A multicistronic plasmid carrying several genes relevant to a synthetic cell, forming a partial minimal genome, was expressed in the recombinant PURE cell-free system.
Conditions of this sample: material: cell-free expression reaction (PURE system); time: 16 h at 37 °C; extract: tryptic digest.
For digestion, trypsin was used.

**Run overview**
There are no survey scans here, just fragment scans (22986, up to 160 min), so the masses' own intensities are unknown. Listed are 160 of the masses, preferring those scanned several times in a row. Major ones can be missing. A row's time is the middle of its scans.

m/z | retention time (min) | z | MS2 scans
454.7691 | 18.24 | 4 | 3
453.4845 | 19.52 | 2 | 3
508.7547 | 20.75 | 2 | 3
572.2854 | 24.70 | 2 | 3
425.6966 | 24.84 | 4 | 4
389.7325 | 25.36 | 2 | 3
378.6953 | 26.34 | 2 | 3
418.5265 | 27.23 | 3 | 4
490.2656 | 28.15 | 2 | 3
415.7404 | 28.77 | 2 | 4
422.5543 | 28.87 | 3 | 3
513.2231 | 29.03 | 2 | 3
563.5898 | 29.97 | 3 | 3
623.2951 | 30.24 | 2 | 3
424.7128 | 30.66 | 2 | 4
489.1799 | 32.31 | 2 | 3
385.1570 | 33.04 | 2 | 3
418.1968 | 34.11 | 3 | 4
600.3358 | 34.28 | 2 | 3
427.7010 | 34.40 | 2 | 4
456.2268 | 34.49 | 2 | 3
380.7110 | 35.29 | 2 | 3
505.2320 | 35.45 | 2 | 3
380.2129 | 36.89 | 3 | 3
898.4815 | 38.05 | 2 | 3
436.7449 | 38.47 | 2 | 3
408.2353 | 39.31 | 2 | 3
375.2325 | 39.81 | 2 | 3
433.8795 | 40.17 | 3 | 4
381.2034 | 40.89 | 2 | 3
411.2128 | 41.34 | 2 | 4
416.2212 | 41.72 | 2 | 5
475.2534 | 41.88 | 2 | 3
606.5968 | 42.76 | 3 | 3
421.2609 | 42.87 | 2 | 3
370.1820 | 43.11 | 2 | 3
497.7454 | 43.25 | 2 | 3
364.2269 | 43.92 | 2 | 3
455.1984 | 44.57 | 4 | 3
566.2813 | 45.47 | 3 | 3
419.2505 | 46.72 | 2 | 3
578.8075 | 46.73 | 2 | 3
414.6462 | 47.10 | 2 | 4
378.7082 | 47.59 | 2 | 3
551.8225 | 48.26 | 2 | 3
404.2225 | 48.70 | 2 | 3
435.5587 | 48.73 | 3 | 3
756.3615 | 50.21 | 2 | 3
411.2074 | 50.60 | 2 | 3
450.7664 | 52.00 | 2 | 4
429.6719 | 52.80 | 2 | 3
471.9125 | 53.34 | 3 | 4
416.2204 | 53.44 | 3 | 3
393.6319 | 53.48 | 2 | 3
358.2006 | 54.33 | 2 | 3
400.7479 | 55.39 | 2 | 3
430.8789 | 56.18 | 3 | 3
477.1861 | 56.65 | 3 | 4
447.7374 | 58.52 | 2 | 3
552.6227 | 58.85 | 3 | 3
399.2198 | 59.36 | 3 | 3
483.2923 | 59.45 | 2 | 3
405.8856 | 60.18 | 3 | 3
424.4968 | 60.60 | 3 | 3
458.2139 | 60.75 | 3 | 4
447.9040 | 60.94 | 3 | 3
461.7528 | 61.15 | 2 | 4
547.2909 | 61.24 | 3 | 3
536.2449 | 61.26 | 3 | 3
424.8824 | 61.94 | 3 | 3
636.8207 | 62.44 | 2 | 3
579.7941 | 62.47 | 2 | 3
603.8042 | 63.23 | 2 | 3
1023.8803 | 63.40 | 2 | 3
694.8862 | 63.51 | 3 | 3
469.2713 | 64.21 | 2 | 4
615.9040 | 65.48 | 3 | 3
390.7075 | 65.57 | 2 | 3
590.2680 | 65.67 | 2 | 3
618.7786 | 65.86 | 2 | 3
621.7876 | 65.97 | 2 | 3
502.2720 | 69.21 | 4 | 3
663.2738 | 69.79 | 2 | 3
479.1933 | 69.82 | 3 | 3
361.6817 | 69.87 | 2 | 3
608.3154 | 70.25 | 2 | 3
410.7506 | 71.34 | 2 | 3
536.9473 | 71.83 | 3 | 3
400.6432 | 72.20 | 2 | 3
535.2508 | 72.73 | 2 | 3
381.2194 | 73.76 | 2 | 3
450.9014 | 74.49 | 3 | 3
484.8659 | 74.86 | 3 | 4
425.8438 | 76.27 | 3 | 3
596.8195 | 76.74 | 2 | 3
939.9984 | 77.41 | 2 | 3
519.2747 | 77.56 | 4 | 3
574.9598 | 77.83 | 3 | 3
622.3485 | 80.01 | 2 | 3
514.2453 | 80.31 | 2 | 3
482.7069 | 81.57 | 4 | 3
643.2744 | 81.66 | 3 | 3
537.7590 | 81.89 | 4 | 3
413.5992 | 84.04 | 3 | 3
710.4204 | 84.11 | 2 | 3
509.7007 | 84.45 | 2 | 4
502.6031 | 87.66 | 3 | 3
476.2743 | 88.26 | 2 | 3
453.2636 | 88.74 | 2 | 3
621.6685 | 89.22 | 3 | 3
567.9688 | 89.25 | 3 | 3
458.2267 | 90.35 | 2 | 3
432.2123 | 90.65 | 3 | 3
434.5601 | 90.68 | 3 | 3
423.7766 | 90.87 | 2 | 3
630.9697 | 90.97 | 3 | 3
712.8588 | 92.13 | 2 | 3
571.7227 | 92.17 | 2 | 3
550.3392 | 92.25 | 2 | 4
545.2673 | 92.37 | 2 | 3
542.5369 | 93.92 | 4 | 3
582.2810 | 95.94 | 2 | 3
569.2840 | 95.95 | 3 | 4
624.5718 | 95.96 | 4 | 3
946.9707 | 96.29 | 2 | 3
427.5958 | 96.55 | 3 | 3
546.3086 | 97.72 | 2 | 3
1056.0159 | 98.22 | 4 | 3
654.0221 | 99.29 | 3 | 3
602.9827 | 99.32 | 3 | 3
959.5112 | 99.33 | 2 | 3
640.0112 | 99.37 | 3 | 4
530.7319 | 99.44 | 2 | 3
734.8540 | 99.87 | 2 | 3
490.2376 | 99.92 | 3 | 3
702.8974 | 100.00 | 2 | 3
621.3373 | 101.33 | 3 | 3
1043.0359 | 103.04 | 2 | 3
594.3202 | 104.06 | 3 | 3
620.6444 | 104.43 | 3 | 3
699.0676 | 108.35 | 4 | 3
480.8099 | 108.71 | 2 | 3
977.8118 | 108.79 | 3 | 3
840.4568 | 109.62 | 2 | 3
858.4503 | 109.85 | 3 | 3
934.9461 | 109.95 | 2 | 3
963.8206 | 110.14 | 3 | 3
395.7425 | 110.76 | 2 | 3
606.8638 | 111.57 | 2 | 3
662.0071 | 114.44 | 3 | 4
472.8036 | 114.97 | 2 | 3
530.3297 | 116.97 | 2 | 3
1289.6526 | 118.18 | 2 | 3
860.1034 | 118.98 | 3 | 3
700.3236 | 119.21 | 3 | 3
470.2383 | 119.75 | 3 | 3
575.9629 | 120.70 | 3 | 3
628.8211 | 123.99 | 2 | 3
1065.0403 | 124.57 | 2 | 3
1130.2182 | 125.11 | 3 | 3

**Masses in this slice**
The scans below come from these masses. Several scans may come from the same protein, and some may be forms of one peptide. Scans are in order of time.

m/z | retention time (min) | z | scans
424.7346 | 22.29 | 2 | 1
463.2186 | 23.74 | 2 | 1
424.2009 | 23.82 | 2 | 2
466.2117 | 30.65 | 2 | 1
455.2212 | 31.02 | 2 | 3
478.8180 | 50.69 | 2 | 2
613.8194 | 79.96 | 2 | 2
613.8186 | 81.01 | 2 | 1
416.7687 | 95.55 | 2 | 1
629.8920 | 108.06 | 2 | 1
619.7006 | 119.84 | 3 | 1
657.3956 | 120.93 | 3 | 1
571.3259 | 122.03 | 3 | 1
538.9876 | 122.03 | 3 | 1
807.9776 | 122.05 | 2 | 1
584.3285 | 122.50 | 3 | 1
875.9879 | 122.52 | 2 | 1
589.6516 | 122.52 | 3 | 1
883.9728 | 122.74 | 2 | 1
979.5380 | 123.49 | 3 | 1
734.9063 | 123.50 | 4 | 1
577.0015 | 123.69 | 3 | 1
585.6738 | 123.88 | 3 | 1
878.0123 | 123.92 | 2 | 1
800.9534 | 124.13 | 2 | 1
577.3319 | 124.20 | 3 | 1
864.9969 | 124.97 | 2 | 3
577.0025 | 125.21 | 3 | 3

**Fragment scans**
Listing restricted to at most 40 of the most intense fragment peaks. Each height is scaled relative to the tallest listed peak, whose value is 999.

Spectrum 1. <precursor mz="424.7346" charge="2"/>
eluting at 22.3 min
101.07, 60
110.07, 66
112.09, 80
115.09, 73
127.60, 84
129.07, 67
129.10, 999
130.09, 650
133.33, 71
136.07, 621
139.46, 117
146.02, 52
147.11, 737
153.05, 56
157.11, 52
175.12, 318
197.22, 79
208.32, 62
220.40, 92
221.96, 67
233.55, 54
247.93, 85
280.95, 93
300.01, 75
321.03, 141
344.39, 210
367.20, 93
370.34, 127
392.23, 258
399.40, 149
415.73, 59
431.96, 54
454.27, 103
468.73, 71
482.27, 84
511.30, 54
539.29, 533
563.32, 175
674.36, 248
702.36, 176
Explained peaks:
* 147.11 = y1 +K
* 367.20 = y3 +GY
* 563.32 = y5 +PV
* 482.27 = b4
* 539.29 = b5 +G
* 702.36 = b6 +Y
* 129.10 = y1-H2O
* 130.09 = y1-NH3
* 454.27 = a4
* 511.30 = a5
* 674.36 = a6
* 415.73 = prec-H2O(2+)
* 112.09 = R-NH3 immonium
* 136.07 = Y immonium
Putative peptide: ERPVGYK
Posterior probability: 0.95
Other contenders: n/a
Source protein: DNA polymerase (2, P03680, Bacillus phage phi29)

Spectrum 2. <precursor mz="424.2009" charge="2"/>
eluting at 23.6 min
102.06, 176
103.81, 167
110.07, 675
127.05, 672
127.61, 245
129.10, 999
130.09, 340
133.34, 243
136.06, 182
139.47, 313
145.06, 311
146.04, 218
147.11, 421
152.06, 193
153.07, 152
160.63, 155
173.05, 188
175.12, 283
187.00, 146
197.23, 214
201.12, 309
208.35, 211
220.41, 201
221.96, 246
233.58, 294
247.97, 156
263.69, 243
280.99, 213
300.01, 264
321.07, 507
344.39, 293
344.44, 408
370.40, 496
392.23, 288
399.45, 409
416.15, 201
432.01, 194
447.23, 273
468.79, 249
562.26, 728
Explained peaks:
* 147.11 = y1 +K
* 447.23 = y3 +YH
* 562.26 = y4 +D
* 173.05 = b2 +GD
* 129.10 = y1-H2O
* 130.09 = y1-NH3
* 145.06 = a2
* 416.15 = int. DYH
* 110.07 = H immonium
Putative peptide: GDIDYHK
Posterior probability: 0.98
Other contenders: n/a
Source protein: DNA polymerase (2, P03680, Bacillus phage phi29)

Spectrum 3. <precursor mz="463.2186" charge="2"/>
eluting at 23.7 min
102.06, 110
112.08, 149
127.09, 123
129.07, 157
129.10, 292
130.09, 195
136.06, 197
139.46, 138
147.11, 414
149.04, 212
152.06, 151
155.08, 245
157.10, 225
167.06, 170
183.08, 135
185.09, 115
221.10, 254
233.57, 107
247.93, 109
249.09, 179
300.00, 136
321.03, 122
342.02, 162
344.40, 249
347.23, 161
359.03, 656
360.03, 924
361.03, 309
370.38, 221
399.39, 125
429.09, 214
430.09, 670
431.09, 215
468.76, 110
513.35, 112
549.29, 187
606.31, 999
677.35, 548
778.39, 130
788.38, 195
Explained peaks:
* 147.11 = y1 +K
* 347.23 = y3 +SL
* 549.29 = y5 +SD
* 606.31 = y6 +G
* 677.35 = y7 +A
* 778.39 = y8 +T
* 249.09 = b2 +M[Oxidation]T
* 129.10 = y1-H2O
* 130.09 = y1-NH3
* 185.09 = b2-CH4SO
* 221.10 = a2
Putative peptide: M[Oxidation]TAGSDSLK
Posterior probability: 0.99
Other contenders: n/a
Source protein: DNA polymerase (2, P03680, Bacillus phage phi29)

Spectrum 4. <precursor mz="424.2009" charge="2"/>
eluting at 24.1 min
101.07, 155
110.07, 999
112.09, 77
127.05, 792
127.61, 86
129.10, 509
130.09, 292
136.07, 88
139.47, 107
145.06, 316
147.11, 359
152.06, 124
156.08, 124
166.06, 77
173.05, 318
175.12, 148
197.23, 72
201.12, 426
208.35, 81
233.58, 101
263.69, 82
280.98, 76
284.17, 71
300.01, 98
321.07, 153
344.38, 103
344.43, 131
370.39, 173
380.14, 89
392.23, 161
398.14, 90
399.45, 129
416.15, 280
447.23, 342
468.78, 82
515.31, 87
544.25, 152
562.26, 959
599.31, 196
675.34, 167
Same precursor as scan 2. Recurring here: that scan's b2, y1, y3 and y4.
Explained peaks:
* 147.11 = y1 +K
* 284.17 = y2 +H
* 447.23 = y3 +Y
* 562.26 = y4 +D
* 675.34 = y5 +I
* 173.05 = b2 +GD
* 129.10 = y1-H2O
* 130.09 = y1-NH3
* 544.25 = y4-H2O
* 145.06 = a2
* 416.15 = int. DYH
* 110.07 = H immonium
* 136.07 = Y immonium
Putative peptide: GDIDYHK
Posterior probability: 0.99
Other contenders: n/a
Source protein: DNA polymerase (2, P03680, Bacillus phage phi29)

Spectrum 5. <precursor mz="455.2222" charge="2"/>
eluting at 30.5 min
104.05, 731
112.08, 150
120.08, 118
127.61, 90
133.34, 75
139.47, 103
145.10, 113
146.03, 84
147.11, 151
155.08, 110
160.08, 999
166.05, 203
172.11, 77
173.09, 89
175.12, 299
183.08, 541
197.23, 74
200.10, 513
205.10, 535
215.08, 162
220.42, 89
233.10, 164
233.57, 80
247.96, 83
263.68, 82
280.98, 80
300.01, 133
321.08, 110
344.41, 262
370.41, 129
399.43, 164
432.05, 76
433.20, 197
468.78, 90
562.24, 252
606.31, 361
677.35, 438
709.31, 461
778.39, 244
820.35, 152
Compared with scan 3, the neutral mass is about 15.99 Da lighter. Shared peaks include that scan's y1, y6, y7 and y8. Moved by the same mass: that scan's b2 to 233.10.
Explained peaks:
* 147.11 = y1 +K
* 606.31 = y6
* 677.35 = y7 +A
* 778.39 = y8 +T
* 233.10 = b2 +MT
* 215.08 = b2-H2O
* 205.10 = a2
* 104.05 = M immonium
Putative peptide: MTAGSDSLK
Posterior probability: 0.99
Other contenders: n/a
Source protein: DNA polymerase (2, P03680, Bacillus phage phi29)

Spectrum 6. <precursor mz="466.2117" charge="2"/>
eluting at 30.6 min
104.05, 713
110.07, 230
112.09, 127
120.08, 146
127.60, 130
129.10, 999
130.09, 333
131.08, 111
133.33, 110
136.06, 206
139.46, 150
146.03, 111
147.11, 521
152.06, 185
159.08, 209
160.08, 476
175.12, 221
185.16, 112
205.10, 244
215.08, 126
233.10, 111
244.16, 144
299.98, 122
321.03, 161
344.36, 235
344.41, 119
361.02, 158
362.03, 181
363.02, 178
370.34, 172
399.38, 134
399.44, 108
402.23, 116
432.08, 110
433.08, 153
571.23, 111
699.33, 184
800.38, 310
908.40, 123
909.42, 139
Explained peaks:
* 147.11 = y1 +K
* 699.33 = y7
* 800.38 = y8 +T
* 233.10 = b2 +MT
* 129.10 = y1-H2O
* 130.09 = y1-NH3
* 215.08 = b2-H2O
* 205.10 = a2
* 104.05 = M immonium
Putative peptide: MTAGSDSLK, carrying a sodium ion in place of a proton (+21.982 Da) at an undetermined site
Posterior probability: 0.40
Other contenders: n/a
Source protein: DNA polymerase (2, P03680, Bacillus phage phi29), if the peptide is right

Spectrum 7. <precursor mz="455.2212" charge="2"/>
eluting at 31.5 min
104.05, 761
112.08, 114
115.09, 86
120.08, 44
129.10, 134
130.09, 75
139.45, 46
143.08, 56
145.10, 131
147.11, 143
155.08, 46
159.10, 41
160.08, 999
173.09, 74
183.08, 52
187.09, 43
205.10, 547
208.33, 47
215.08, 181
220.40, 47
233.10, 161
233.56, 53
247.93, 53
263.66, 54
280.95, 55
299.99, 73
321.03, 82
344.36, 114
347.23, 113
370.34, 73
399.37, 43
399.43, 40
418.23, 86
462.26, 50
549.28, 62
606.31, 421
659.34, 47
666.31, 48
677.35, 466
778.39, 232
The same precursor as scan 5. The peaks in common include that scan's b2, y1, y6, y7 and y8.
Explained peaks:
* 147.11 = y1 +K
* 347.23 = y3 +SL
* 462.26 = y4 +D
* 549.28 = y5 +S
* 606.31 = y6 +G
* 677.35 = y7 +A
* 778.39 = y8 +T
* 233.10 = b2 +MT
* 129.10 = y1-H2O
* 130.09 = y1-NH3
* 659.34 = y7-H2O
* 215.08 = b2-H2O
* 205.10 = a2
* 145.10 = int. TA-CO
* 155.08 = int. TA-H2O
* 173.09 = int. TA
* 104.05 = M immonium
Putative peptide: MTAGSDSLK
Posterior probability: 0.99
Other contenders: n/a
Source protein: DNA polymerase (2, P03680, Bacillus phage phi29)

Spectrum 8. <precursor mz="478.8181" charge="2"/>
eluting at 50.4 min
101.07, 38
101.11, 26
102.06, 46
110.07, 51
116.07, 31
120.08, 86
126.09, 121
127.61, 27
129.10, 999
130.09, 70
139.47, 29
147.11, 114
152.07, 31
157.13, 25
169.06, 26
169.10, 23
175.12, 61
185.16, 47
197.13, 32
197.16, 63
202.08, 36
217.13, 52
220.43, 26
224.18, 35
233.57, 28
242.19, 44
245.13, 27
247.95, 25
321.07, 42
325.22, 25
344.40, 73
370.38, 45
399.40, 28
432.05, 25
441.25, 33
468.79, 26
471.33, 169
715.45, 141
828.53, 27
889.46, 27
Explained peaks:
* 147.11 = y1 +K
* 471.33 = y4 +PVK
* 715.45 = y6 +PF
* 828.53 = y7 +L
* 242.19 = b2 +KL
* 129.10 = y1-H2O
* 130.09 = y1-NH3
* 224.18 = b2-H2O
* 101.11 = a1
* 325.22 = int. PVK
* 441.25 = int. PFPV
* 120.08 = F immonium
Putative peptide: KLPFPVKK
Posterior probability: 0.98
Other contenders: n/a
Source protein: DNA polymerase (2, P03680, Bacillus phage phi29)

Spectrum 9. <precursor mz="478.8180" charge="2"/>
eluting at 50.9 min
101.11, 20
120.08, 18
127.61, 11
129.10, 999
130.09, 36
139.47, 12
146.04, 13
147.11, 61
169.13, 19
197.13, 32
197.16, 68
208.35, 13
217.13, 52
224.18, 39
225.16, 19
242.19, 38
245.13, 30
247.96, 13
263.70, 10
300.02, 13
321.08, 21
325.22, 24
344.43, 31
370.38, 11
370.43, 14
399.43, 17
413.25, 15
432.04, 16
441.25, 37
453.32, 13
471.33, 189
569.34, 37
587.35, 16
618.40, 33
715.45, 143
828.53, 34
The same precursor as scan 8. Recurring here: scan 8's b2, y1, y4, y6 and y7.
Explained peaks:
* 147.11 = y1 +K
* 471.33 = y4 +PVK
* 618.40 = y5 +F
* 715.45 = y6 +P
* 828.53 = y7 +L
* 242.19 = b2 +KL
* 129.10 = y1-H2O
* 130.09 = y1-NH3
* 453.32 = y4-H2O
* 224.18 = b2-H2O
* 225.16 = b2-NH3
* 101.11 = a1
* 325.22 = int. PVK
* 441.25 = int. PFPV
* 569.34 = int. PFPVK
* 120.08 = F immonium
Putative peptide: KLPFPVKK
Posterior probability: 0.99
Other contenders: n/a
Source protein: DNA polymerase (2, P03680, Bacillus phage phi29)

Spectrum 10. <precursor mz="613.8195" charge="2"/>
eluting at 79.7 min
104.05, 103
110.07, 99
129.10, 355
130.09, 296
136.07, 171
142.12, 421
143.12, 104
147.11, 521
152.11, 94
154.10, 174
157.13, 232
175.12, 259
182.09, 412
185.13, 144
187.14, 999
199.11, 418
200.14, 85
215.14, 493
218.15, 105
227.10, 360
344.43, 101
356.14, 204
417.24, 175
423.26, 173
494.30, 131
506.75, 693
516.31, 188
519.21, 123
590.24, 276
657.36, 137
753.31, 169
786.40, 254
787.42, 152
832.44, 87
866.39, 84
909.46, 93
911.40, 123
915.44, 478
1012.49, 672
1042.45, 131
Explained peaks:
* 147.11 = y1 +K
* 423.26 = y3 +YI
* 494.30 = y4 +A
* 657.36 = y5 +Y
* 786.40 = y6 +E
* 915.44 = y7 +E
* 1012.49 = y8 +P
* 506.75 = y8(2+)
* 215.14 = b2 +IT
* 129.10 = y1-H2O
* 130.09 = y1-NH3
* 187.14 = a2
* 199.11 = int. TP
* 227.10 = int. PE
* 356.14 = int. PEE
* 519.21 = int. PEEY
* 590.24 = int. PEEYA
* 753.31 = int. PEEYAY
* 136.07 = Y immonium
Putative peptide: ITPEEYAYIK
Posterior probability: 0.99
Other contenders: n/a
Source protein: DNA polymerase (2, P03680, Bacillus phage phi29)

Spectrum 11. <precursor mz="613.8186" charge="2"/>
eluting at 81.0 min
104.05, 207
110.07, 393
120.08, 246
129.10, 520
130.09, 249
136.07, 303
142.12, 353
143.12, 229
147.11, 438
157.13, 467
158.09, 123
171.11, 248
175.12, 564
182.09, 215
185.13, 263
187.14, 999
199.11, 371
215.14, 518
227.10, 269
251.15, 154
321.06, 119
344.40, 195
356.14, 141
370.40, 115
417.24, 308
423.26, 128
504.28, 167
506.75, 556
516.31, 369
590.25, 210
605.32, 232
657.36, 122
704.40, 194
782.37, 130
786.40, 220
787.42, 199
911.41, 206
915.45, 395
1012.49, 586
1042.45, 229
The same precursor as scan 10. Shared peaks include scan 10's b2, y1, y3, y5, y6, y7, y8 and y8(2+).
Explained peaks:
* 147.11 = y1 +K
* 423.26 = y3 +YI
* 657.36 = y5 +YA
* 786.40 = y6 +E
* 915.45 = y7 +E
* 1012.49 = y8 +P
* 506.75 = y8(2+)
* 215.14 = b2 +IT
* 129.10 = y1-H2O
* 130.09 = y1-NH3
* 187.14 = a2
* 356.14 = int. PEE
* 590.25 = int. PEEYA
* 136.07 = Y immonium
Putative peptide: ITPEEYAYIK
Posterior probability: 0.99
Other contenders: n/a
Source protein: DNA polymerase (2, P03680, Bacillus phage phi29)

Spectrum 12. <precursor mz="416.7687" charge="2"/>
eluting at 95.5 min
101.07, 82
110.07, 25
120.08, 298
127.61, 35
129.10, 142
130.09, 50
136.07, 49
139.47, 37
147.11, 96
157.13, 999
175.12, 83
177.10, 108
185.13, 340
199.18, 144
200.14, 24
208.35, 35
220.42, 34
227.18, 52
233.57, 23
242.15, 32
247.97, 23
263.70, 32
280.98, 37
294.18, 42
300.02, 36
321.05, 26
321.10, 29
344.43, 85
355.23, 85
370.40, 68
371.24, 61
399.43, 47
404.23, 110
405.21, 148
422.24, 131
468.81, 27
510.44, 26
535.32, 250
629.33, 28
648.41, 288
Explained peaks:
* 147.11 = y1 +K
* 294.18 = y2 +F
* 422.24 = y3 +Q
* 535.32 = y4 +I
* 648.41 = y5 +L
* 185.13 = b2 +AL
* 129.10 = y1-H2O
* 130.09 = y1-NH3
* 404.23 = y3-H2O
* 405.21 = y3-NH3
* 157.13 = a2
* 199.18 = int. LL-CO
* 227.18 = int. LL
* 242.15 = int. IQ
* 355.23 = int. LIQ
* 101.07 = Q immonium
* 120.08 = F immonium
Putative peptide: ALLIQFK
Posterior probability: 0.99
Other contenders: n/a
Source protein: DNA polymerase (2, P03680, Bacillus phage phi29)

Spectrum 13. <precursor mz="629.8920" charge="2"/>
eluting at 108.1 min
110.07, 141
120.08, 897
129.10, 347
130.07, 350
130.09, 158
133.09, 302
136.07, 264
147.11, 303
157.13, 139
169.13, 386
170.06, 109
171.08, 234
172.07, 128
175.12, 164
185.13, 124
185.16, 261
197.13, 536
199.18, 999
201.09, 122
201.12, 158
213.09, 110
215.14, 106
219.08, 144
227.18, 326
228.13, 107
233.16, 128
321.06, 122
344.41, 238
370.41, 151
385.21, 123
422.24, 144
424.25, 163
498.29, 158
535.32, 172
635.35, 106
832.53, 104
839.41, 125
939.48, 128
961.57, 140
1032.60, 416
Relative to scan 12, the neutral mass is about 426.25 Da heavier. Recurring here: that scan's y1, y3 and y4.
Explained peaks:
* 147.11 = y1 +K
* 422.24 = y3 +QF
* 535.32 = y4 +I
* 832.53 = y7 +ALL
* 961.57 = y8 +E
* 1032.60 = y9 +A
* 227.18 = b2 +II
* 498.29 = b5 +AEA
* 129.10 = y1-H2O
* 130.09 = y1-NH3
* 199.18 = a2
* 157.13 = int. IA-CO
* 185.13 = int. IA
* 201.09 = int. AE
* 385.21 = int. IAEA
* 120.08 = F immonium
Putative peptide: IIAEALLIQFK
Posterior probability: 0.99
Other contenders: n/a
Source protein: DNA polymerase (2, P03680, Bacillus phage phi29)

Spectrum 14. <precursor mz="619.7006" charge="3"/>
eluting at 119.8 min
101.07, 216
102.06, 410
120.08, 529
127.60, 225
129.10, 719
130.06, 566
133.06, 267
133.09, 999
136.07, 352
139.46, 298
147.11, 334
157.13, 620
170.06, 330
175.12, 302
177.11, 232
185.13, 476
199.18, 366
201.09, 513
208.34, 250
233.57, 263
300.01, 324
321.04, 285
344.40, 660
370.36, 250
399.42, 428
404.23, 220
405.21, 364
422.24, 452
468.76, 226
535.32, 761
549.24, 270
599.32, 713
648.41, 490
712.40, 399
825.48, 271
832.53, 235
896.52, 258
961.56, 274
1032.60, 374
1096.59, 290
Compared with scan 13, this peptide measures about 598.31 Da heavier. The peaks in common include that scan's y1, y3, y4, y7, y8 and y9. Shifted by that mass: scan 13's b2 to 825.48 (b7 here), b5 to 1096.59 (b10 here).
Explained peaks:
* 147.11 = y1 +K
* 422.24 = y3 +QF
* 535.32 = y4 +I
* 648.41 = y5 +L
* 832.53 = y7 +AL
* 961.56 = y8 +E
* 1032.60 = y9 +A
* 599.32 = b5
* 712.40 = b6 +I
* 825.48 = b7 +I
* 896.52 = b8 +A
* 1096.59 = b10 +EA
* 129.10 = y1-H2O
* 404.23 = y3-H2O
* 405.21 = y3-NH3
* 101.07 = Q immonium
* 102.06 = E immonium
* 120.08 = F immonium
Putative peptide: KNDIQIIAEALLIQFK
Posterior probability: 0.99
Other contenders: n/a
Source protein: DNA polymerase (2, P03680, Bacillus phage phi29)

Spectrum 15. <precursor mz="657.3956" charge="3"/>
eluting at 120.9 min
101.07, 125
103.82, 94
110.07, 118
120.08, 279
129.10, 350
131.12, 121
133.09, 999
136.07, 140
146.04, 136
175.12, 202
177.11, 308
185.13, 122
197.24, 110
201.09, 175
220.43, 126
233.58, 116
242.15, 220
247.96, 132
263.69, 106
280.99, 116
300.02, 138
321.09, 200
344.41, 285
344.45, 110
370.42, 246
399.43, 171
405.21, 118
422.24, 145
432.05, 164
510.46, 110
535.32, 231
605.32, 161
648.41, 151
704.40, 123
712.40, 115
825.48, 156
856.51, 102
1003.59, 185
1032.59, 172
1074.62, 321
Against scan 14, the neutral mass is about 113.08 Da heavier. The peaks in common include scan 14's y3, y4 and y5. Shifted by that mass: that scan's b5 to 712.40 (b6 here), b6 to 825.48 (b7 here).
Explained peaks:
* 422.24 = y3 +QFK
* 535.32 = y4 +I
* 648.41 = y5 +L
* 712.40 = b6
* 825.48 = b7 +I
* 129.10 = y1-H2O
* 405.21 = y3-NH3
* 101.07 = Q immonium
* 120.08 = F immonium
Putative peptide: IKNDIQIIAEALLIQFK
Posterior probability: 0.90
Other contenders: n/a
Source protein: DNA polymerase (2, P03680, Bacillus phage phi29)

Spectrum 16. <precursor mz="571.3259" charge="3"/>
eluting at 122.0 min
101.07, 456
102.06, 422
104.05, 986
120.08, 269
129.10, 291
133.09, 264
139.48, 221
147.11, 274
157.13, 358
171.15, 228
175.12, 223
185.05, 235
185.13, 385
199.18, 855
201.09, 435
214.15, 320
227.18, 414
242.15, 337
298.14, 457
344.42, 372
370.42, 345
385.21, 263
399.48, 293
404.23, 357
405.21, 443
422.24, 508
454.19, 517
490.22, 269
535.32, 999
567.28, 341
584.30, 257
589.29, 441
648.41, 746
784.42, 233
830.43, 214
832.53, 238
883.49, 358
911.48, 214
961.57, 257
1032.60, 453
Against scan 14, this peptide measures about 145.12 Da lighter. The peaks in common include that scan's y1, y3, y4, y5, y7, y8 and y9. Shifted by that mass: that scan's b5 to 454.19 (b4 here), b6 to 567.28 (b5 here).
Explained peaks:
* 147.11 = y1 +K
* 422.24 = y3 +QF
* 535.32 = y4 +I
* 648.41 = y5 +L
* 832.53 = y7 +AL
* 961.57 = y8 +E
* 1032.60 = y9 +A
* 454.19 = b4
* 567.28 = b5 +I
* 129.10 = y1-H2O
* 404.23 = y3-H2O
* 405.21 = y3-NH3
* 185.05 = a2
* 298.14 = a3
* 385.21 = int. IAEA
* 101.07 = Q immonium
* 102.06 = E immonium
* 120.08 = F immonium
Putative peptide: N[Ammonia-loss]DIQIIAEALLIQFK
Posterior probability: 0.60
Other contenders: NDIQ[Ammonia-loss]IIAEALLIQFK [0.05]
Positional isomers that this scan does not fully resolve.
Source protein: DNA polymerase (2, P03680, Bacillus phage phi29), if the peptide is right

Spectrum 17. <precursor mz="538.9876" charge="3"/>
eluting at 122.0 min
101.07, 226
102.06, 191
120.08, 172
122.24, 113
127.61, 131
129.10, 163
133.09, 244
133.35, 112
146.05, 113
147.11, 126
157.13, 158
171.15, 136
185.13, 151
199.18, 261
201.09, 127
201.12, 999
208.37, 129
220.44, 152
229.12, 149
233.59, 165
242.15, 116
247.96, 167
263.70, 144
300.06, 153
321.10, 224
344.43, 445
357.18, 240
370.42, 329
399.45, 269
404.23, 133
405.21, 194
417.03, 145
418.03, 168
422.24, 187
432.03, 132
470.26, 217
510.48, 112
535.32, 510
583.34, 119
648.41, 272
Relative to scan 14, the neutral mass is about 242.14 Da lighter. Recurring here: that scan's y1, y3, y4 and y5. Moved by the same mass: scan 14's b5 to 357.18 (b3 here), b6 to 470.26 (b4 here), b7 to 583.34 (b5 here).
Explained peaks:
* 147.11 = y1 +K
* 422.24 = y3 +QF
* 535.32 = y4 +I
* 648.41 = y5 +L
* 229.12 = b2 +DI
* 357.18 = b3 +Q
* 470.26 = b4 +I
* 583.34 = b5 +I
* 129.10 = y1-H2O
* 404.23 = y3-H2O
* 405.21 = y3-NH3
* 201.12 = a2
* 101.07 = Q immonium
* 102.06 = E immonium
* 120.08 = F immonium
Putative peptide: DIQIIAEALLIQFK
Posterior probability: 0.99
Other contenders: n/a
Source protein: DNA polymerase (2, P03680, Bacillus phage phi29)

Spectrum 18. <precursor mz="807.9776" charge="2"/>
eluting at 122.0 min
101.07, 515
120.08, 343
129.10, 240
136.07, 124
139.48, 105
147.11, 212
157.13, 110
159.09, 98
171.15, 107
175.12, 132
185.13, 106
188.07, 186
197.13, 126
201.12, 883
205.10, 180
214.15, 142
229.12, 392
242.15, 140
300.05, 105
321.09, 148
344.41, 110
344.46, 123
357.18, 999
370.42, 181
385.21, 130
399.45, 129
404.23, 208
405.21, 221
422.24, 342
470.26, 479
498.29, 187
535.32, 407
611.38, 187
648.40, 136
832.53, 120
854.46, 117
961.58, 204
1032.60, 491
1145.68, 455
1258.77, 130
The same neutral mass as scan 17, in a different charge state and at about the same time. The peaks in common include scan 17's b2, b3, b4, y1, y3, y4 and y5.
Explained peaks:
* 147.11 = y1 +K
* 422.24 = y3 +QF
* 535.32 = y4 +I
* 648.40 = y5 +L
* 832.53 = y7 +AL
* 961.58 = y8 +E
* 1032.60 = y9 +A
* 1145.68 = y10 +I
* 1258.77 = y11 +I
* 229.12 = b2 +DI
* 357.18 = b3 +Q
* 470.26 = b4 +I
* 854.46 = b8
* 129.10 = y1-H2O
* 404.23 = y3-H2O
* 405.21 = y3-NH3
* 201.12 = a2
* 157.13 = int. IA-CO
* 185.13 = int. IA
* 214.15 = int. IQ-CO
* 242.15 = int. IQ
* 385.21 = int. IAEA
* 101.07 = Q immonium
* 120.08 = F immonium
Putative peptide: DIQIIAEALLIQFK
Posterior probability: 0.99
Other contenders: n/a
Source protein: DNA polymerase (2, P03680, Bacillus phage phi29)

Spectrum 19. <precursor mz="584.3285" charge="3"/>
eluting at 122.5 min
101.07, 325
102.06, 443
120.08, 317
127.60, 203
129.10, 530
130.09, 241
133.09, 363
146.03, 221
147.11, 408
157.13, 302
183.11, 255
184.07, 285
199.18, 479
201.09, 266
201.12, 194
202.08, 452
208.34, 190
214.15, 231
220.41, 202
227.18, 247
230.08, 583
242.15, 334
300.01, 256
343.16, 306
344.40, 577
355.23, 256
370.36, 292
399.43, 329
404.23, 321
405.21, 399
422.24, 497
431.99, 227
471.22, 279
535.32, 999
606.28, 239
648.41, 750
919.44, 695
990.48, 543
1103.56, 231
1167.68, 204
Against scan 14, the neutral mass is about 106.12 Da lighter. Recurring here: that scan's y1, y3, y4 and y5. Moved by the same mass: scan 14's b10 to 990.48 (b9 here).
Explained peaks:
* 147.11 = y1 +K
* 422.24 = y3 +QF
* 535.32 = y4 +I
* 648.41 = y5 +L
* 1167.68 = y10
* 230.08 = b2 +ND
* 343.16 = b3 +I
* 471.22 = b4 +Q
* 919.44 = b8
* 990.48 = b9 +A
* 1103.56 = b10 +L
* 129.10 = y1-H2O
* 130.09 = y1-NH3
* 404.23 = y3-H2O
* 405.21 = y3-NH3
* 202.08 = a2
* 199.18 = int. II-CO
* 214.15 = int. IQ-CO
* 227.18 = int. II
* 242.15 = int. IQ
* 355.23 = int. IQI
* 101.07 = Q immonium
* 120.08 = F immonium
Putative peptide: NDIQIIAEALLIQFK + a sodium ion in place of a proton (+21.982 Da) (site open)
Posterior probability: 0.90
Other contenders: n/a
Source protein: DNA polymerase (2, P03680, Bacillus phage phi29)

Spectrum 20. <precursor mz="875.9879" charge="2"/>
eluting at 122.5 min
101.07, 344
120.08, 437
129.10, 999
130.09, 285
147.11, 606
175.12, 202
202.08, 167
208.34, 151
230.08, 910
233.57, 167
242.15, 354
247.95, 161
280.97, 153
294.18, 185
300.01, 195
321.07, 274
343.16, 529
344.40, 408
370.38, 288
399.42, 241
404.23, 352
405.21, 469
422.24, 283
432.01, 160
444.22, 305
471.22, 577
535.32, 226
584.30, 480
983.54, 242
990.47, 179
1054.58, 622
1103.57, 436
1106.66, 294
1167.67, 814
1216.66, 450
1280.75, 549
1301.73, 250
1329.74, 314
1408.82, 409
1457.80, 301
The same neutral mass as scan 19, in a different charge state and at about the same time. Recurring here: that scan's b3, b4, b9, b10, y1, y3, y4 and y10.
Explained peaks:
* 147.11 = y1 +K
* 294.18 = y2 +F
* 422.24 = y3 +Q
* 535.32 = y4 +I
* 983.54 = y8
* 1054.58 = y9 +A
* 1167.67 = y10 +I
* 1280.75 = y11 +I
* 1408.82 = y12 +Q
* 230.08 = b2 +ND
* 343.16 = b3 +I
* 471.22 = b4 +Q
* 584.30 = b5 +I
* 990.47 = b9
* 1103.57 = b10 +L
* 1216.66 = b11 +L
* 1329.74 = b12 +I
* 1457.80 = b13 +Q
* 129.10 = y1-H2O
* 130.09 = y1-NH3
* 404.23 = y3-H2O
* 405.21 = y3-NH3
* 202.08 = a2
* 1301.73 = a12
* 242.15 = int. IQ
* 101.07 = Q immonium
* 120.08 = F immonium
Putative peptide: NDIQIIAEALLIQFK and a sodium ion in place of a proton (+21.982 Da), position not fixed by the fragments
Posterior probability: 0.90
Other contenders: n/a
Source protein: DNA polymerase (2, P03680, Bacillus phage phi29)

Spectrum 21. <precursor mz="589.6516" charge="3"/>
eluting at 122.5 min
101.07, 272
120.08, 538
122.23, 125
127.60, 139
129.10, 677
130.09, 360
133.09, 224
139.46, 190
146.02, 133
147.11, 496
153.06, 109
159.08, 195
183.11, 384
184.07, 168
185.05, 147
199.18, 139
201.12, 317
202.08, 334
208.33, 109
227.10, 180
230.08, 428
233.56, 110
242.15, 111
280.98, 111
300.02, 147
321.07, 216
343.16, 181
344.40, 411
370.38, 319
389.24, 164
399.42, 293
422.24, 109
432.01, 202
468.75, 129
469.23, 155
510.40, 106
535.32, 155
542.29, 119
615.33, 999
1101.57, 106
Explained peaks:
* 147.11 = y1 +K
* 422.24 = y3 +QF
* 535.32 = y4 +I
* 230.08 = b2 +ND
* 343.16 = b3 +I
* 129.10 = y1-H2O
* 130.09 = y1-NH3
* 202.08 = a2
* 101.07 = Q immonium
* 120.08 = F immonium
Putative peptide: NDIQIIAEALLIQFK + a calcium ion in place of two protons (+37.947 Da) (site open)
Posterior probability: 0.40
Other contenders: n/a
Source protein: DNA polymerase (2, P03680, Bacillus phage phi29), if the peptide is right

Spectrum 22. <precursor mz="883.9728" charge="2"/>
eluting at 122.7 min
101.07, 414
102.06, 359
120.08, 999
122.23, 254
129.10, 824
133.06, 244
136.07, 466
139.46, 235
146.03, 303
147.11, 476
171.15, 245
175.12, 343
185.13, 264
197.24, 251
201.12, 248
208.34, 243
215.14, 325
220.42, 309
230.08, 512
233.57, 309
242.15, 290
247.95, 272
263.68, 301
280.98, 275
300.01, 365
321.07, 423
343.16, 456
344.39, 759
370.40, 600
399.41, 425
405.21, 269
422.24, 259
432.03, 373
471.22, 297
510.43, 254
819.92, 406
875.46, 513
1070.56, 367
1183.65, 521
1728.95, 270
Compared with scan 19, this peptide measures about 15.97 Da heavier. Recurring here: scan 19's b2, b3, b4, y1 and y3. Moved by the same mass: that scan's y10 to 1183.65.
Explained peaks:
* 147.11 = y1 +K
* 422.24 = y3 +QF
* 1070.56 = y9
* 1183.65 = y10 +I
* 230.08 = b2 +ND
* 343.16 = b3 +I
* 471.22 = b4 +Q
* 129.10 = y1-H2O
* 405.21 = y3-NH3
* 875.46 = prec-NH3(2+)
* 101.07 = Q immonium
* 120.08 = F immonium
Putative peptide: NDIQIIAEALLIQFK + a calcium ion in place of two protons (+37.947 Da) (site open)
Posterior probability: 0.90
Other contenders: n/a
Source protein: DNA polymerase (2, P03680, Bacillus phage phi29)

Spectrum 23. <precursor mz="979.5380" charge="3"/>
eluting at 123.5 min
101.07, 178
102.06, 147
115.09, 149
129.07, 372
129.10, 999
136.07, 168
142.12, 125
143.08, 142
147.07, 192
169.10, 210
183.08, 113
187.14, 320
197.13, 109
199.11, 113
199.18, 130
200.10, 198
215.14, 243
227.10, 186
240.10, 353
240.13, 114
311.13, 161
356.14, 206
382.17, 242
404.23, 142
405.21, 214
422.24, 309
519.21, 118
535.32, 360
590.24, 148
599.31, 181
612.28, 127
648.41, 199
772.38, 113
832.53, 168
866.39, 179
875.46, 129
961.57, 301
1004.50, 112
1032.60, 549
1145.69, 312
Against scan 15, this peptide measures about 966.43 Da heavier. The peaks in common include scan 15's y3, y4 and y5.
Explained peaks:
* 422.24 = y3 +QFK
* 535.32 = y4 +I
* 648.41 = y5 +L
* 832.53 = y7 +AL
* 961.57 = y8 +E
* 1032.60 = y9 +A
* 1145.69 = y10 +I
* 215.14 = b2 +IT
* 129.10 = y1-H2O
* 404.23 = y3-H2O
* 405.21 = y3-NH3
* 197.13 = b2-H2O
* 187.14 = a2
* 356.14 = int. PEE
* 519.21 = int. PEEY
* 590.24 = int. PEEYA
* 101.07 = Q immonium
* 102.06 = E immonium
* 136.07 = Y immonium
Putative peptide: ITPEEYAYIKNDIQIIAEALLIQFK
Posterior probability: 0.90
Other contenders: n/a
Source protein: DNA polymerase (2, P03680, Bacillus phage phi29)

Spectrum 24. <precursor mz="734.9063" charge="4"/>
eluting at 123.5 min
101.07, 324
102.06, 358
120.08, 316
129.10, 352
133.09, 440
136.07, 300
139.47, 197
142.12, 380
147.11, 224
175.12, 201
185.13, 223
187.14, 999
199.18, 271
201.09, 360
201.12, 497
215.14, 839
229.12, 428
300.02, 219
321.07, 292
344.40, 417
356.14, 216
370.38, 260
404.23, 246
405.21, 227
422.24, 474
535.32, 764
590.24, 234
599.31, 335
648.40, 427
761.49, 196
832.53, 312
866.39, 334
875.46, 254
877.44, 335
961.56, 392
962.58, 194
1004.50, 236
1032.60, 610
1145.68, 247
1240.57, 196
Same neutral mass as scan 23, in a different charge state and at about the same time. Recurring here: that scan's b2, y3, y4, y5, y7, y8, y9 and y10.
Explained peaks:
* 147.11 = y1 +K
* 422.24 = y3 +QF
* 535.32 = y4 +I
* 648.40 = y5 +L
* 761.49 = y6 +L
* 832.53 = y7 +A
* 961.56 = y8 +E
* 1032.60 = y9 +A
* 1145.68 = y10 +I
* 215.14 = b2 +IT
* 129.10 = y1-H2O
* 404.23 = y3-H2O
* 405.21 = y3-NH3
* 187.14 = a2
* 185.13 = int. IA
* 201.09 = int. AE
* 201.12 = int. DI-CO
* 229.12 = int. DI
* 356.14 = int. PEE
* 590.24 = int. PEEYA
* 101.07 = Q immonium
* 102.06 = E immonium
* 120.08 = F immonium
* 136.07 = Y immonium
Putative peptide: ITPEEYAYIKNDIQIIAEALLIQFK
Posterior probability: 0.90
Other contenders: n/a
Source protein: DNA polymerase (2, P03680, Bacillus phage phi29)

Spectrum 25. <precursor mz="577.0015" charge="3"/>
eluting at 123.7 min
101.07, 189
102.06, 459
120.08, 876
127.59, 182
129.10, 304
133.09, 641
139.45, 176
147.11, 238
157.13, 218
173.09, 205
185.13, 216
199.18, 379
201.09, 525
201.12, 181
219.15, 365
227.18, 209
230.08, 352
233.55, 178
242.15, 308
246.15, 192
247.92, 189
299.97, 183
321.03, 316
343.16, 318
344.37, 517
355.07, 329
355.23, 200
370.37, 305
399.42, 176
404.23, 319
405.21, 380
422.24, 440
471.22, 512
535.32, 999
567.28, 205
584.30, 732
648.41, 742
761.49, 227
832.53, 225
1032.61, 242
Relative to scan 20, this peptide measures about 21.98 Da lighter. The peaks in common include that scan's b2, b3, b4, b5, y1, y3 and y4. Shifted by that mass: that scan's y9 to 1032.61.
Explained peaks:
* 147.11 = y1 +K
* 422.24 = y3 +QF
* 535.32 = y4 +I
* 648.41 = y5 +L
* 761.49 = y6 +L
* 832.53 = y7 +A
* 1032.61 = y9 +AE
* 230.08 = b2 +ND
* 343.16 = b3 +I
* 471.22 = b4 +Q
* 584.30 = b5 +I
* 129.10 = y1-H2O
* 404.23 = y3-H2O
* 405.21 = y3-NH3
* 567.28 = b5-NH3
* 157.13 = int. IA-CO
* 173.09 = int. AE-CO
* 185.13 = int. IA
* 199.18 = int. II-CO
* 201.09 = int. AE
* 227.18 = int. II
* 242.15 = int. IQ
* 355.23 = int. IQI
* 101.07 = Q immonium
* 102.06 = E immonium
* 120.08 = F immonium
Putative peptide: NDIQIIAEALLIQFK
Posterior probability: 0.99
Other contenders: n/a
Source protein: DNA polymerase (2, P03680, Bacillus phage phi29)

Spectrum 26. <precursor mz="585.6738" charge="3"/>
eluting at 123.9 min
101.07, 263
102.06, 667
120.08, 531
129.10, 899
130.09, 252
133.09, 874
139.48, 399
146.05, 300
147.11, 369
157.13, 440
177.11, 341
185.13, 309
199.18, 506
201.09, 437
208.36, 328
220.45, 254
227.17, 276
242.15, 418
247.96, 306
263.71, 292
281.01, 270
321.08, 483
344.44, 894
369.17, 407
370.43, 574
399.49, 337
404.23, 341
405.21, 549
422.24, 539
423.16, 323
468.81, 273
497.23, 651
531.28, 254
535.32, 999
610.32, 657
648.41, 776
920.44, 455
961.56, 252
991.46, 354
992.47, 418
Compared with scan 25, this peptide measures about 26.02 Da heavier. Recurring here: that scan's y1, y3, y4 and y5. Moved by the same mass: scan 25's b3 to 369.17, b4 to 497.23, b5 to 610.32.
Explained peaks:
* 147.11 = y1 +K
* 422.24 = y3 +QF
* 535.32 = y4 +I
* 648.41 = y5 +L
* 961.56 = y8 +EAL
* 369.17 = b3 +[Delta:H(2)C(2)]-NDI
* 497.23 = b4 +Q
* 610.32 = b5 +I
* 129.10 = y1-H2O
* 130.09 = y1-NH3
* 404.23 = y3-H2O
* 405.21 = y3-NH3
* 101.07 = Q immonium
* 102.06 = E immonium
* 120.08 = F immonium
Putative peptide: [Delta:H(2)C(2)]-NDIQIIAEALLIQFK
Posterior probability: 0.90
Other contenders: n/a
Source protein: DNA polymerase (2, P03680, Bacillus phage phi29)

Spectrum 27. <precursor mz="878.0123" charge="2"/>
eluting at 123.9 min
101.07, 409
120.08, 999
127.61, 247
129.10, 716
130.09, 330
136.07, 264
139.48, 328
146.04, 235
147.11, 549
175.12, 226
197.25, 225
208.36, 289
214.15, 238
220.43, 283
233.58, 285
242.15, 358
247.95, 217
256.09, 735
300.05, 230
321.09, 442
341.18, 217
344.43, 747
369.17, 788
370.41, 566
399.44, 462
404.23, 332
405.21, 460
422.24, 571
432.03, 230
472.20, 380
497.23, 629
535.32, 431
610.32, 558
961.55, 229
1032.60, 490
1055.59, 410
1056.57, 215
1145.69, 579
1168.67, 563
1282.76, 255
Same neutral mass as scan 26, in a different charge state and at about the same time. Recurring here: that scan's b3, b4, b5, y1, y3 and y4.
Explained peaks:
* 147.11 = y1 +K
* 422.24 = y3 +QF
* 535.32 = y4 +I
* 1032.60 = y9
* 1145.69 = y10 +I
* 256.09 = b2 +[Delta:H(2)C(2)]-ND
* 369.17 = b3 +I
* 497.23 = b4 +Q
* 610.32 = b5 +I
* 129.10 = y1-H2O
* 130.09 = y1-NH3
* 404.23 = y3-H2O
* 405.21 = y3-NH3
* 341.18 = a3
* 214.15 = int. IQ-CO
* 242.15 = int. IQ
* 101.07 = Q immonium
* 120.08 = F immonium
Putative peptide: [Delta:H(2)C(2)]-NDIQIIAEALLIQFK
Posterior probability: 0.90
Other contenders: n/a
Source protein: DNA polymerase (2, P03680, Bacillus phage phi29)

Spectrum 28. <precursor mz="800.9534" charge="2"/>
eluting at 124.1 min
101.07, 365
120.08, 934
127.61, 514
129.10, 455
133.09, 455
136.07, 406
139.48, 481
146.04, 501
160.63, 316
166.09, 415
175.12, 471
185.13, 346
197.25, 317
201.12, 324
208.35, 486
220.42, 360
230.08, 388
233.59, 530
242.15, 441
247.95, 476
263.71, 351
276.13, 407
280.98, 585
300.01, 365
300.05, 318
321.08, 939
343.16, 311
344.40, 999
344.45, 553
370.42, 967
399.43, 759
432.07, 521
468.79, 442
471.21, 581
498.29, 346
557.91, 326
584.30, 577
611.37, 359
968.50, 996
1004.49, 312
Compared with scan 25, this peptide measures about 128.09 Da lighter. Recurring here: that scan's b2, b3, b4 and b5.
Explained peaks:
* 166.09 = y1 +F
* 230.08 = b2 +ND
* 343.16 = b3 +I
* 471.21 = b4 +Q
* 584.30 = b5 +I
* 968.50 = b9
* 276.13 = y2-H2O
* 101.07 = Q immonium
* 120.08 = F immonium
Putative peptide: NDIQIIAEALLIQF
Posterior probability: 0.75
Other contenders: n/a
Source protein: DNA polymerase (2, P03680, Bacillus phage phi29), if the peptide is right

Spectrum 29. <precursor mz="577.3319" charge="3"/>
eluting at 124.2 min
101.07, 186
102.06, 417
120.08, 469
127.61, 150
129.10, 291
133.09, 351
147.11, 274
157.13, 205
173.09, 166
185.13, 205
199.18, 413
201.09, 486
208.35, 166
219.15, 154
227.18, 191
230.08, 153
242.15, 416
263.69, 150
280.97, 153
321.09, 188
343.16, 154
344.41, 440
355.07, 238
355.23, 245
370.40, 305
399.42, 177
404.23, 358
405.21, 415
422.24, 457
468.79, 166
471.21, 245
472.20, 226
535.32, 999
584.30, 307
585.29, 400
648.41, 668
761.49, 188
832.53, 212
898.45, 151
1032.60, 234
Against scan 25, the neutral mass is about 0.99 Da heavier. The peaks in common include scan 25's b3, y1, y3, y4, y5, y6, y7 and y9. Moved by the same mass: that scan's b4 to 472.20, b5 to 585.29.
Explained peaks:
* 147.11 = y1 +K
* 422.24 = y3 +QF
* 535.32 = y4 +I
* 648.41 = y5 +L
* 761.49 = y6 +L
* 832.53 = y7 +A
* 1032.60 = y9 +AE
* 230.08 = b2 +ND
* 343.16 = b3 +I
* 472.20 = b4 +Q[Deamidated]
* 585.29 = b5 +I
* 898.45 = b8 +IAE
* 129.10 = y1-H2O
* 404.23 = y3-H2O
* 405.21 = y3-NH3
* 157.13 = int. IA-CO
* 173.09 = int. AE-CO
* 185.13 = int. IA
* 199.18 = int. II-CO
* 201.09 = int. AE
* 227.18 = int. II
* 242.15 = int. IQ
* 355.23 = int. LIQ
* 101.07 = Q immonium
* 102.06 = E immonium
* 120.08 = F immonium
Putative peptide: NDIQ[Deamidated]IIAEALLIQFK
Posterior probability: 0.65
Other contenders: NDIQIIAEALLIQFK as its M+1 isotope [0.30]
A deamidated peptide is hard to tell from a heavier isotope of the unmodified one.
Source protein: DNA polymerase (2, P03680, Bacillus phage phi29)

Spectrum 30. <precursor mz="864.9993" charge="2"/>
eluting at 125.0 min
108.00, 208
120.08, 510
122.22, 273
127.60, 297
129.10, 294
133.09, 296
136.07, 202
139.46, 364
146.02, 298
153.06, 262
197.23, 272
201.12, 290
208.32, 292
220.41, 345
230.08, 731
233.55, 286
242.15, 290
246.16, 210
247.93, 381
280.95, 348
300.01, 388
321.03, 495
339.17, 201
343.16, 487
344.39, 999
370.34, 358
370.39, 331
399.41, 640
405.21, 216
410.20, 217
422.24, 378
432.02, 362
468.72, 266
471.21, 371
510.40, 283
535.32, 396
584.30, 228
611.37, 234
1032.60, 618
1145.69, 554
Same neutral mass as scan 25, in a different charge state. Shared peaks include scan 25's b2, b3, b4, b5, y3, y4 and y9.
Explained peaks:
* 422.24 = y3 +QFK
* 535.32 = y4 +I
* 1032.60 = y9
* 1145.69 = y10 +I
* 230.08 = b2 +ND
* 343.16 = b3 +I
* 471.21 = b4 +Q
* 584.30 = b5 +I
* 129.10 = y1-H2O
* 405.21 = y3-NH3
* 120.08 = F immonium
Putative peptide: NDIQIIAEALLIQFK
Posterior probability: 0.99
Other contenders: n/a
Source protein: DNA polymerase (2, P03680, Bacillus phage phi29)

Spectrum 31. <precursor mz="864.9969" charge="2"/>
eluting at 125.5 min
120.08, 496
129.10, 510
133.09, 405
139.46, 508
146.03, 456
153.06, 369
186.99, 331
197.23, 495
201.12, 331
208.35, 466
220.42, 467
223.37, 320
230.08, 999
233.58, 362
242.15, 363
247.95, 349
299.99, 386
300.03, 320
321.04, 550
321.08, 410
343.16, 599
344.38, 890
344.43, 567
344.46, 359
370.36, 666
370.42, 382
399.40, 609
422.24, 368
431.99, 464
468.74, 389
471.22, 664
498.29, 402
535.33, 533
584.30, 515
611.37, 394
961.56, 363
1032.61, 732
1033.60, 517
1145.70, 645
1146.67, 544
Same neutral mass as scan 25, in a different charge state, but 2 min later. The peaks in common include scan 25's b2, b3, b4, b5, y3, y4 and y9.
Explained peaks:
* 422.24 = y3 +QFK
* 535.33 = y4 +I
* 961.56 = y8
* 1032.61 = y9 +A
* 1145.70 = y10 +I
* 230.08 = b2 +ND
* 343.16 = b3 +I
* 471.22 = b4 +Q
* 584.30 = b5 +I
* 129.10 = y1-H2O
* 120.08 = F immonium
Putative peptide: NDIQIIAEALLIQFK
Posterior probability: 0.99
Other contenders: n/a
Source protein: DNA polymerase (2, P03680, Bacillus phage phi29)

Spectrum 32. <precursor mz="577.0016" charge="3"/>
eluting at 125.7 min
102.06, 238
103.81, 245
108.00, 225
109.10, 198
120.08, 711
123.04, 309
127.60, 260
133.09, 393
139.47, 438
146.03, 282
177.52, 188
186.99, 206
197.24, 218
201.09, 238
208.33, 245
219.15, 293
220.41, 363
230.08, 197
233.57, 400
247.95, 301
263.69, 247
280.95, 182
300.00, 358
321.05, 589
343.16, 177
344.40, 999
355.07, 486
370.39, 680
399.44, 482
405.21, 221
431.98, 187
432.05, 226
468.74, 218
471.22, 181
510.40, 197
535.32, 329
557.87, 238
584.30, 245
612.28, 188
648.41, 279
The same precursor as scan 25, but 2 min later. Recurring here: scan 25's b2, b3, b4, b5, y4 and y5.
Explained peaks:
* 535.32 = y4
* 648.41 = y5 +L
* 230.08 = b2 +ND
* 343.16 = b3 +I
* 471.22 = b4 +Q
* 584.30 = b5 +I
* 405.21 = y3-NH3
* 102.06 = E immonium
* 120.08 = F immonium
Putative peptide: NDIQIIAEALLIQFK
Posterior probability: 0.90
Other contenders: n/a
Source protein: DNA polymerase (2, P03680, Bacillus phage phi29)

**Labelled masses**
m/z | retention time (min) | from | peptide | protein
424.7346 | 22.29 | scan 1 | ERPVGYK | DNA polymerase (P03680)
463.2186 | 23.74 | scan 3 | M[Oxidation]TAGSDSLK | DNA polymerase (P03680)
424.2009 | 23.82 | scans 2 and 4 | GDIDYHK | DNA polymerase (P03680)
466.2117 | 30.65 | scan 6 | MTAGSDSLK and a sodium ion in place of a proton (+21.982 Da), position not fixed by the fragments (only a guess) | DNA polymerase (P03680), if the peptide is right
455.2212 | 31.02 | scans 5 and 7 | MTAGSDSLK | DNA polymerase (P03680)
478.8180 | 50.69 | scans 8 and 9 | KLPFPVKK | DNA polymerase (P03680)
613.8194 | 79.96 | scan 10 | ITPEEYAYIK | DNA polymerase (P03680)
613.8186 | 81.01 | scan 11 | ITPEEYAYIK | DNA polymerase (P03680)
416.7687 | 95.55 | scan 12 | ALLIQFK | DNA polymerase (P03680)
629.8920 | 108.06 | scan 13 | IIAEALLIQFK | DNA polymerase (P03680)
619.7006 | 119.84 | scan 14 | KNDIQIIAEALLIQFK | DNA polymerase (P03680)
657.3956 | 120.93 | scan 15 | IKNDIQIIAEALLIQFK | DNA polymerase (P03680)
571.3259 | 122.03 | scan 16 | N[Ammonia-loss]DIQIIAEALLIQFK (uncertain) | DNA polymerase (P03680), if the peptide is right
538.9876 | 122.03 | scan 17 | DIQIIAEALLIQFK | DNA polymerase (P03680)
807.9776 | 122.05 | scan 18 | DIQIIAEALLIQFK | DNA polymerase (P03680)
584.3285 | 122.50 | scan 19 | NDIQIIAEALLIQFK with a sodium ion in place of a proton (+21.982 Da) (unlocalised) | DNA polymerase (P03680)
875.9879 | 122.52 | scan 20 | NDIQIIAEALLIQFK, carrying a sodium ion in place of a proton (+21.982 Da) at an undetermined site | DNA polymerase (P03680)
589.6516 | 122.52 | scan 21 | NDIQIIAEALLIQFK with a calcium ion in place of two protons (+37.947 Da) (unlocalised) (only a guess) | DNA polymerase (P03680), if the peptide is right
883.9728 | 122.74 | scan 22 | NDIQIIAEALLIQFK plus a calcium ion in place of two protons (+37.947 Da), site not determined | DNA polymerase (P03680)
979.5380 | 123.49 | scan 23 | ITPEEYAYIKNDIQIIAEALLIQFK | DNA polymerase (P03680)
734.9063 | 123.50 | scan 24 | ITPEEYAYIKNDIQIIAEALLIQFK | DNA polymerase (P03680)
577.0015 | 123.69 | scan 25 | NDIQIIAEALLIQFK | DNA polymerase (P03680)
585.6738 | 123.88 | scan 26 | [Delta:H(2)C(2)]-NDIQIIAEALLIQFK | DNA polymerase (P03680)
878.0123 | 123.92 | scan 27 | [Delta:H(2)C(2)]-NDIQIIAEALLIQFK | DNA polymerase (P03680)
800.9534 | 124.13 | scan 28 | NDIQIIAEALLIQF (uncertain) | DNA polymerase (P03680), if the peptide is right
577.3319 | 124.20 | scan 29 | NDIQ[Deamidated]IIAEALLIQFK (uncertain) | DNA polymerase (P03680)
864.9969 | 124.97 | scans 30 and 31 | NDIQIIAEALLIQFK | DNA polymerase (P03680)
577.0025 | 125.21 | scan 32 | NDIQIIAEALLIQFK | DNA polymerase (P03680)

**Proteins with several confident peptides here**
- Scans 1, 2, 3, 4, 5, 7, 8, 9, 10, 11, 12, 13, 14, 15, 17, 18, 19, 20, 22, 23, 24, 25, 26, 27, 29, 30, 31 and 32: 12 peptides of DNA polymerase (2, P03680, Bacillus phage phi29). These scans cover residues 125-132, 144-182 and 188-196 of its 575 residues. Scans 6, 16, 21 and 28 may belong here too.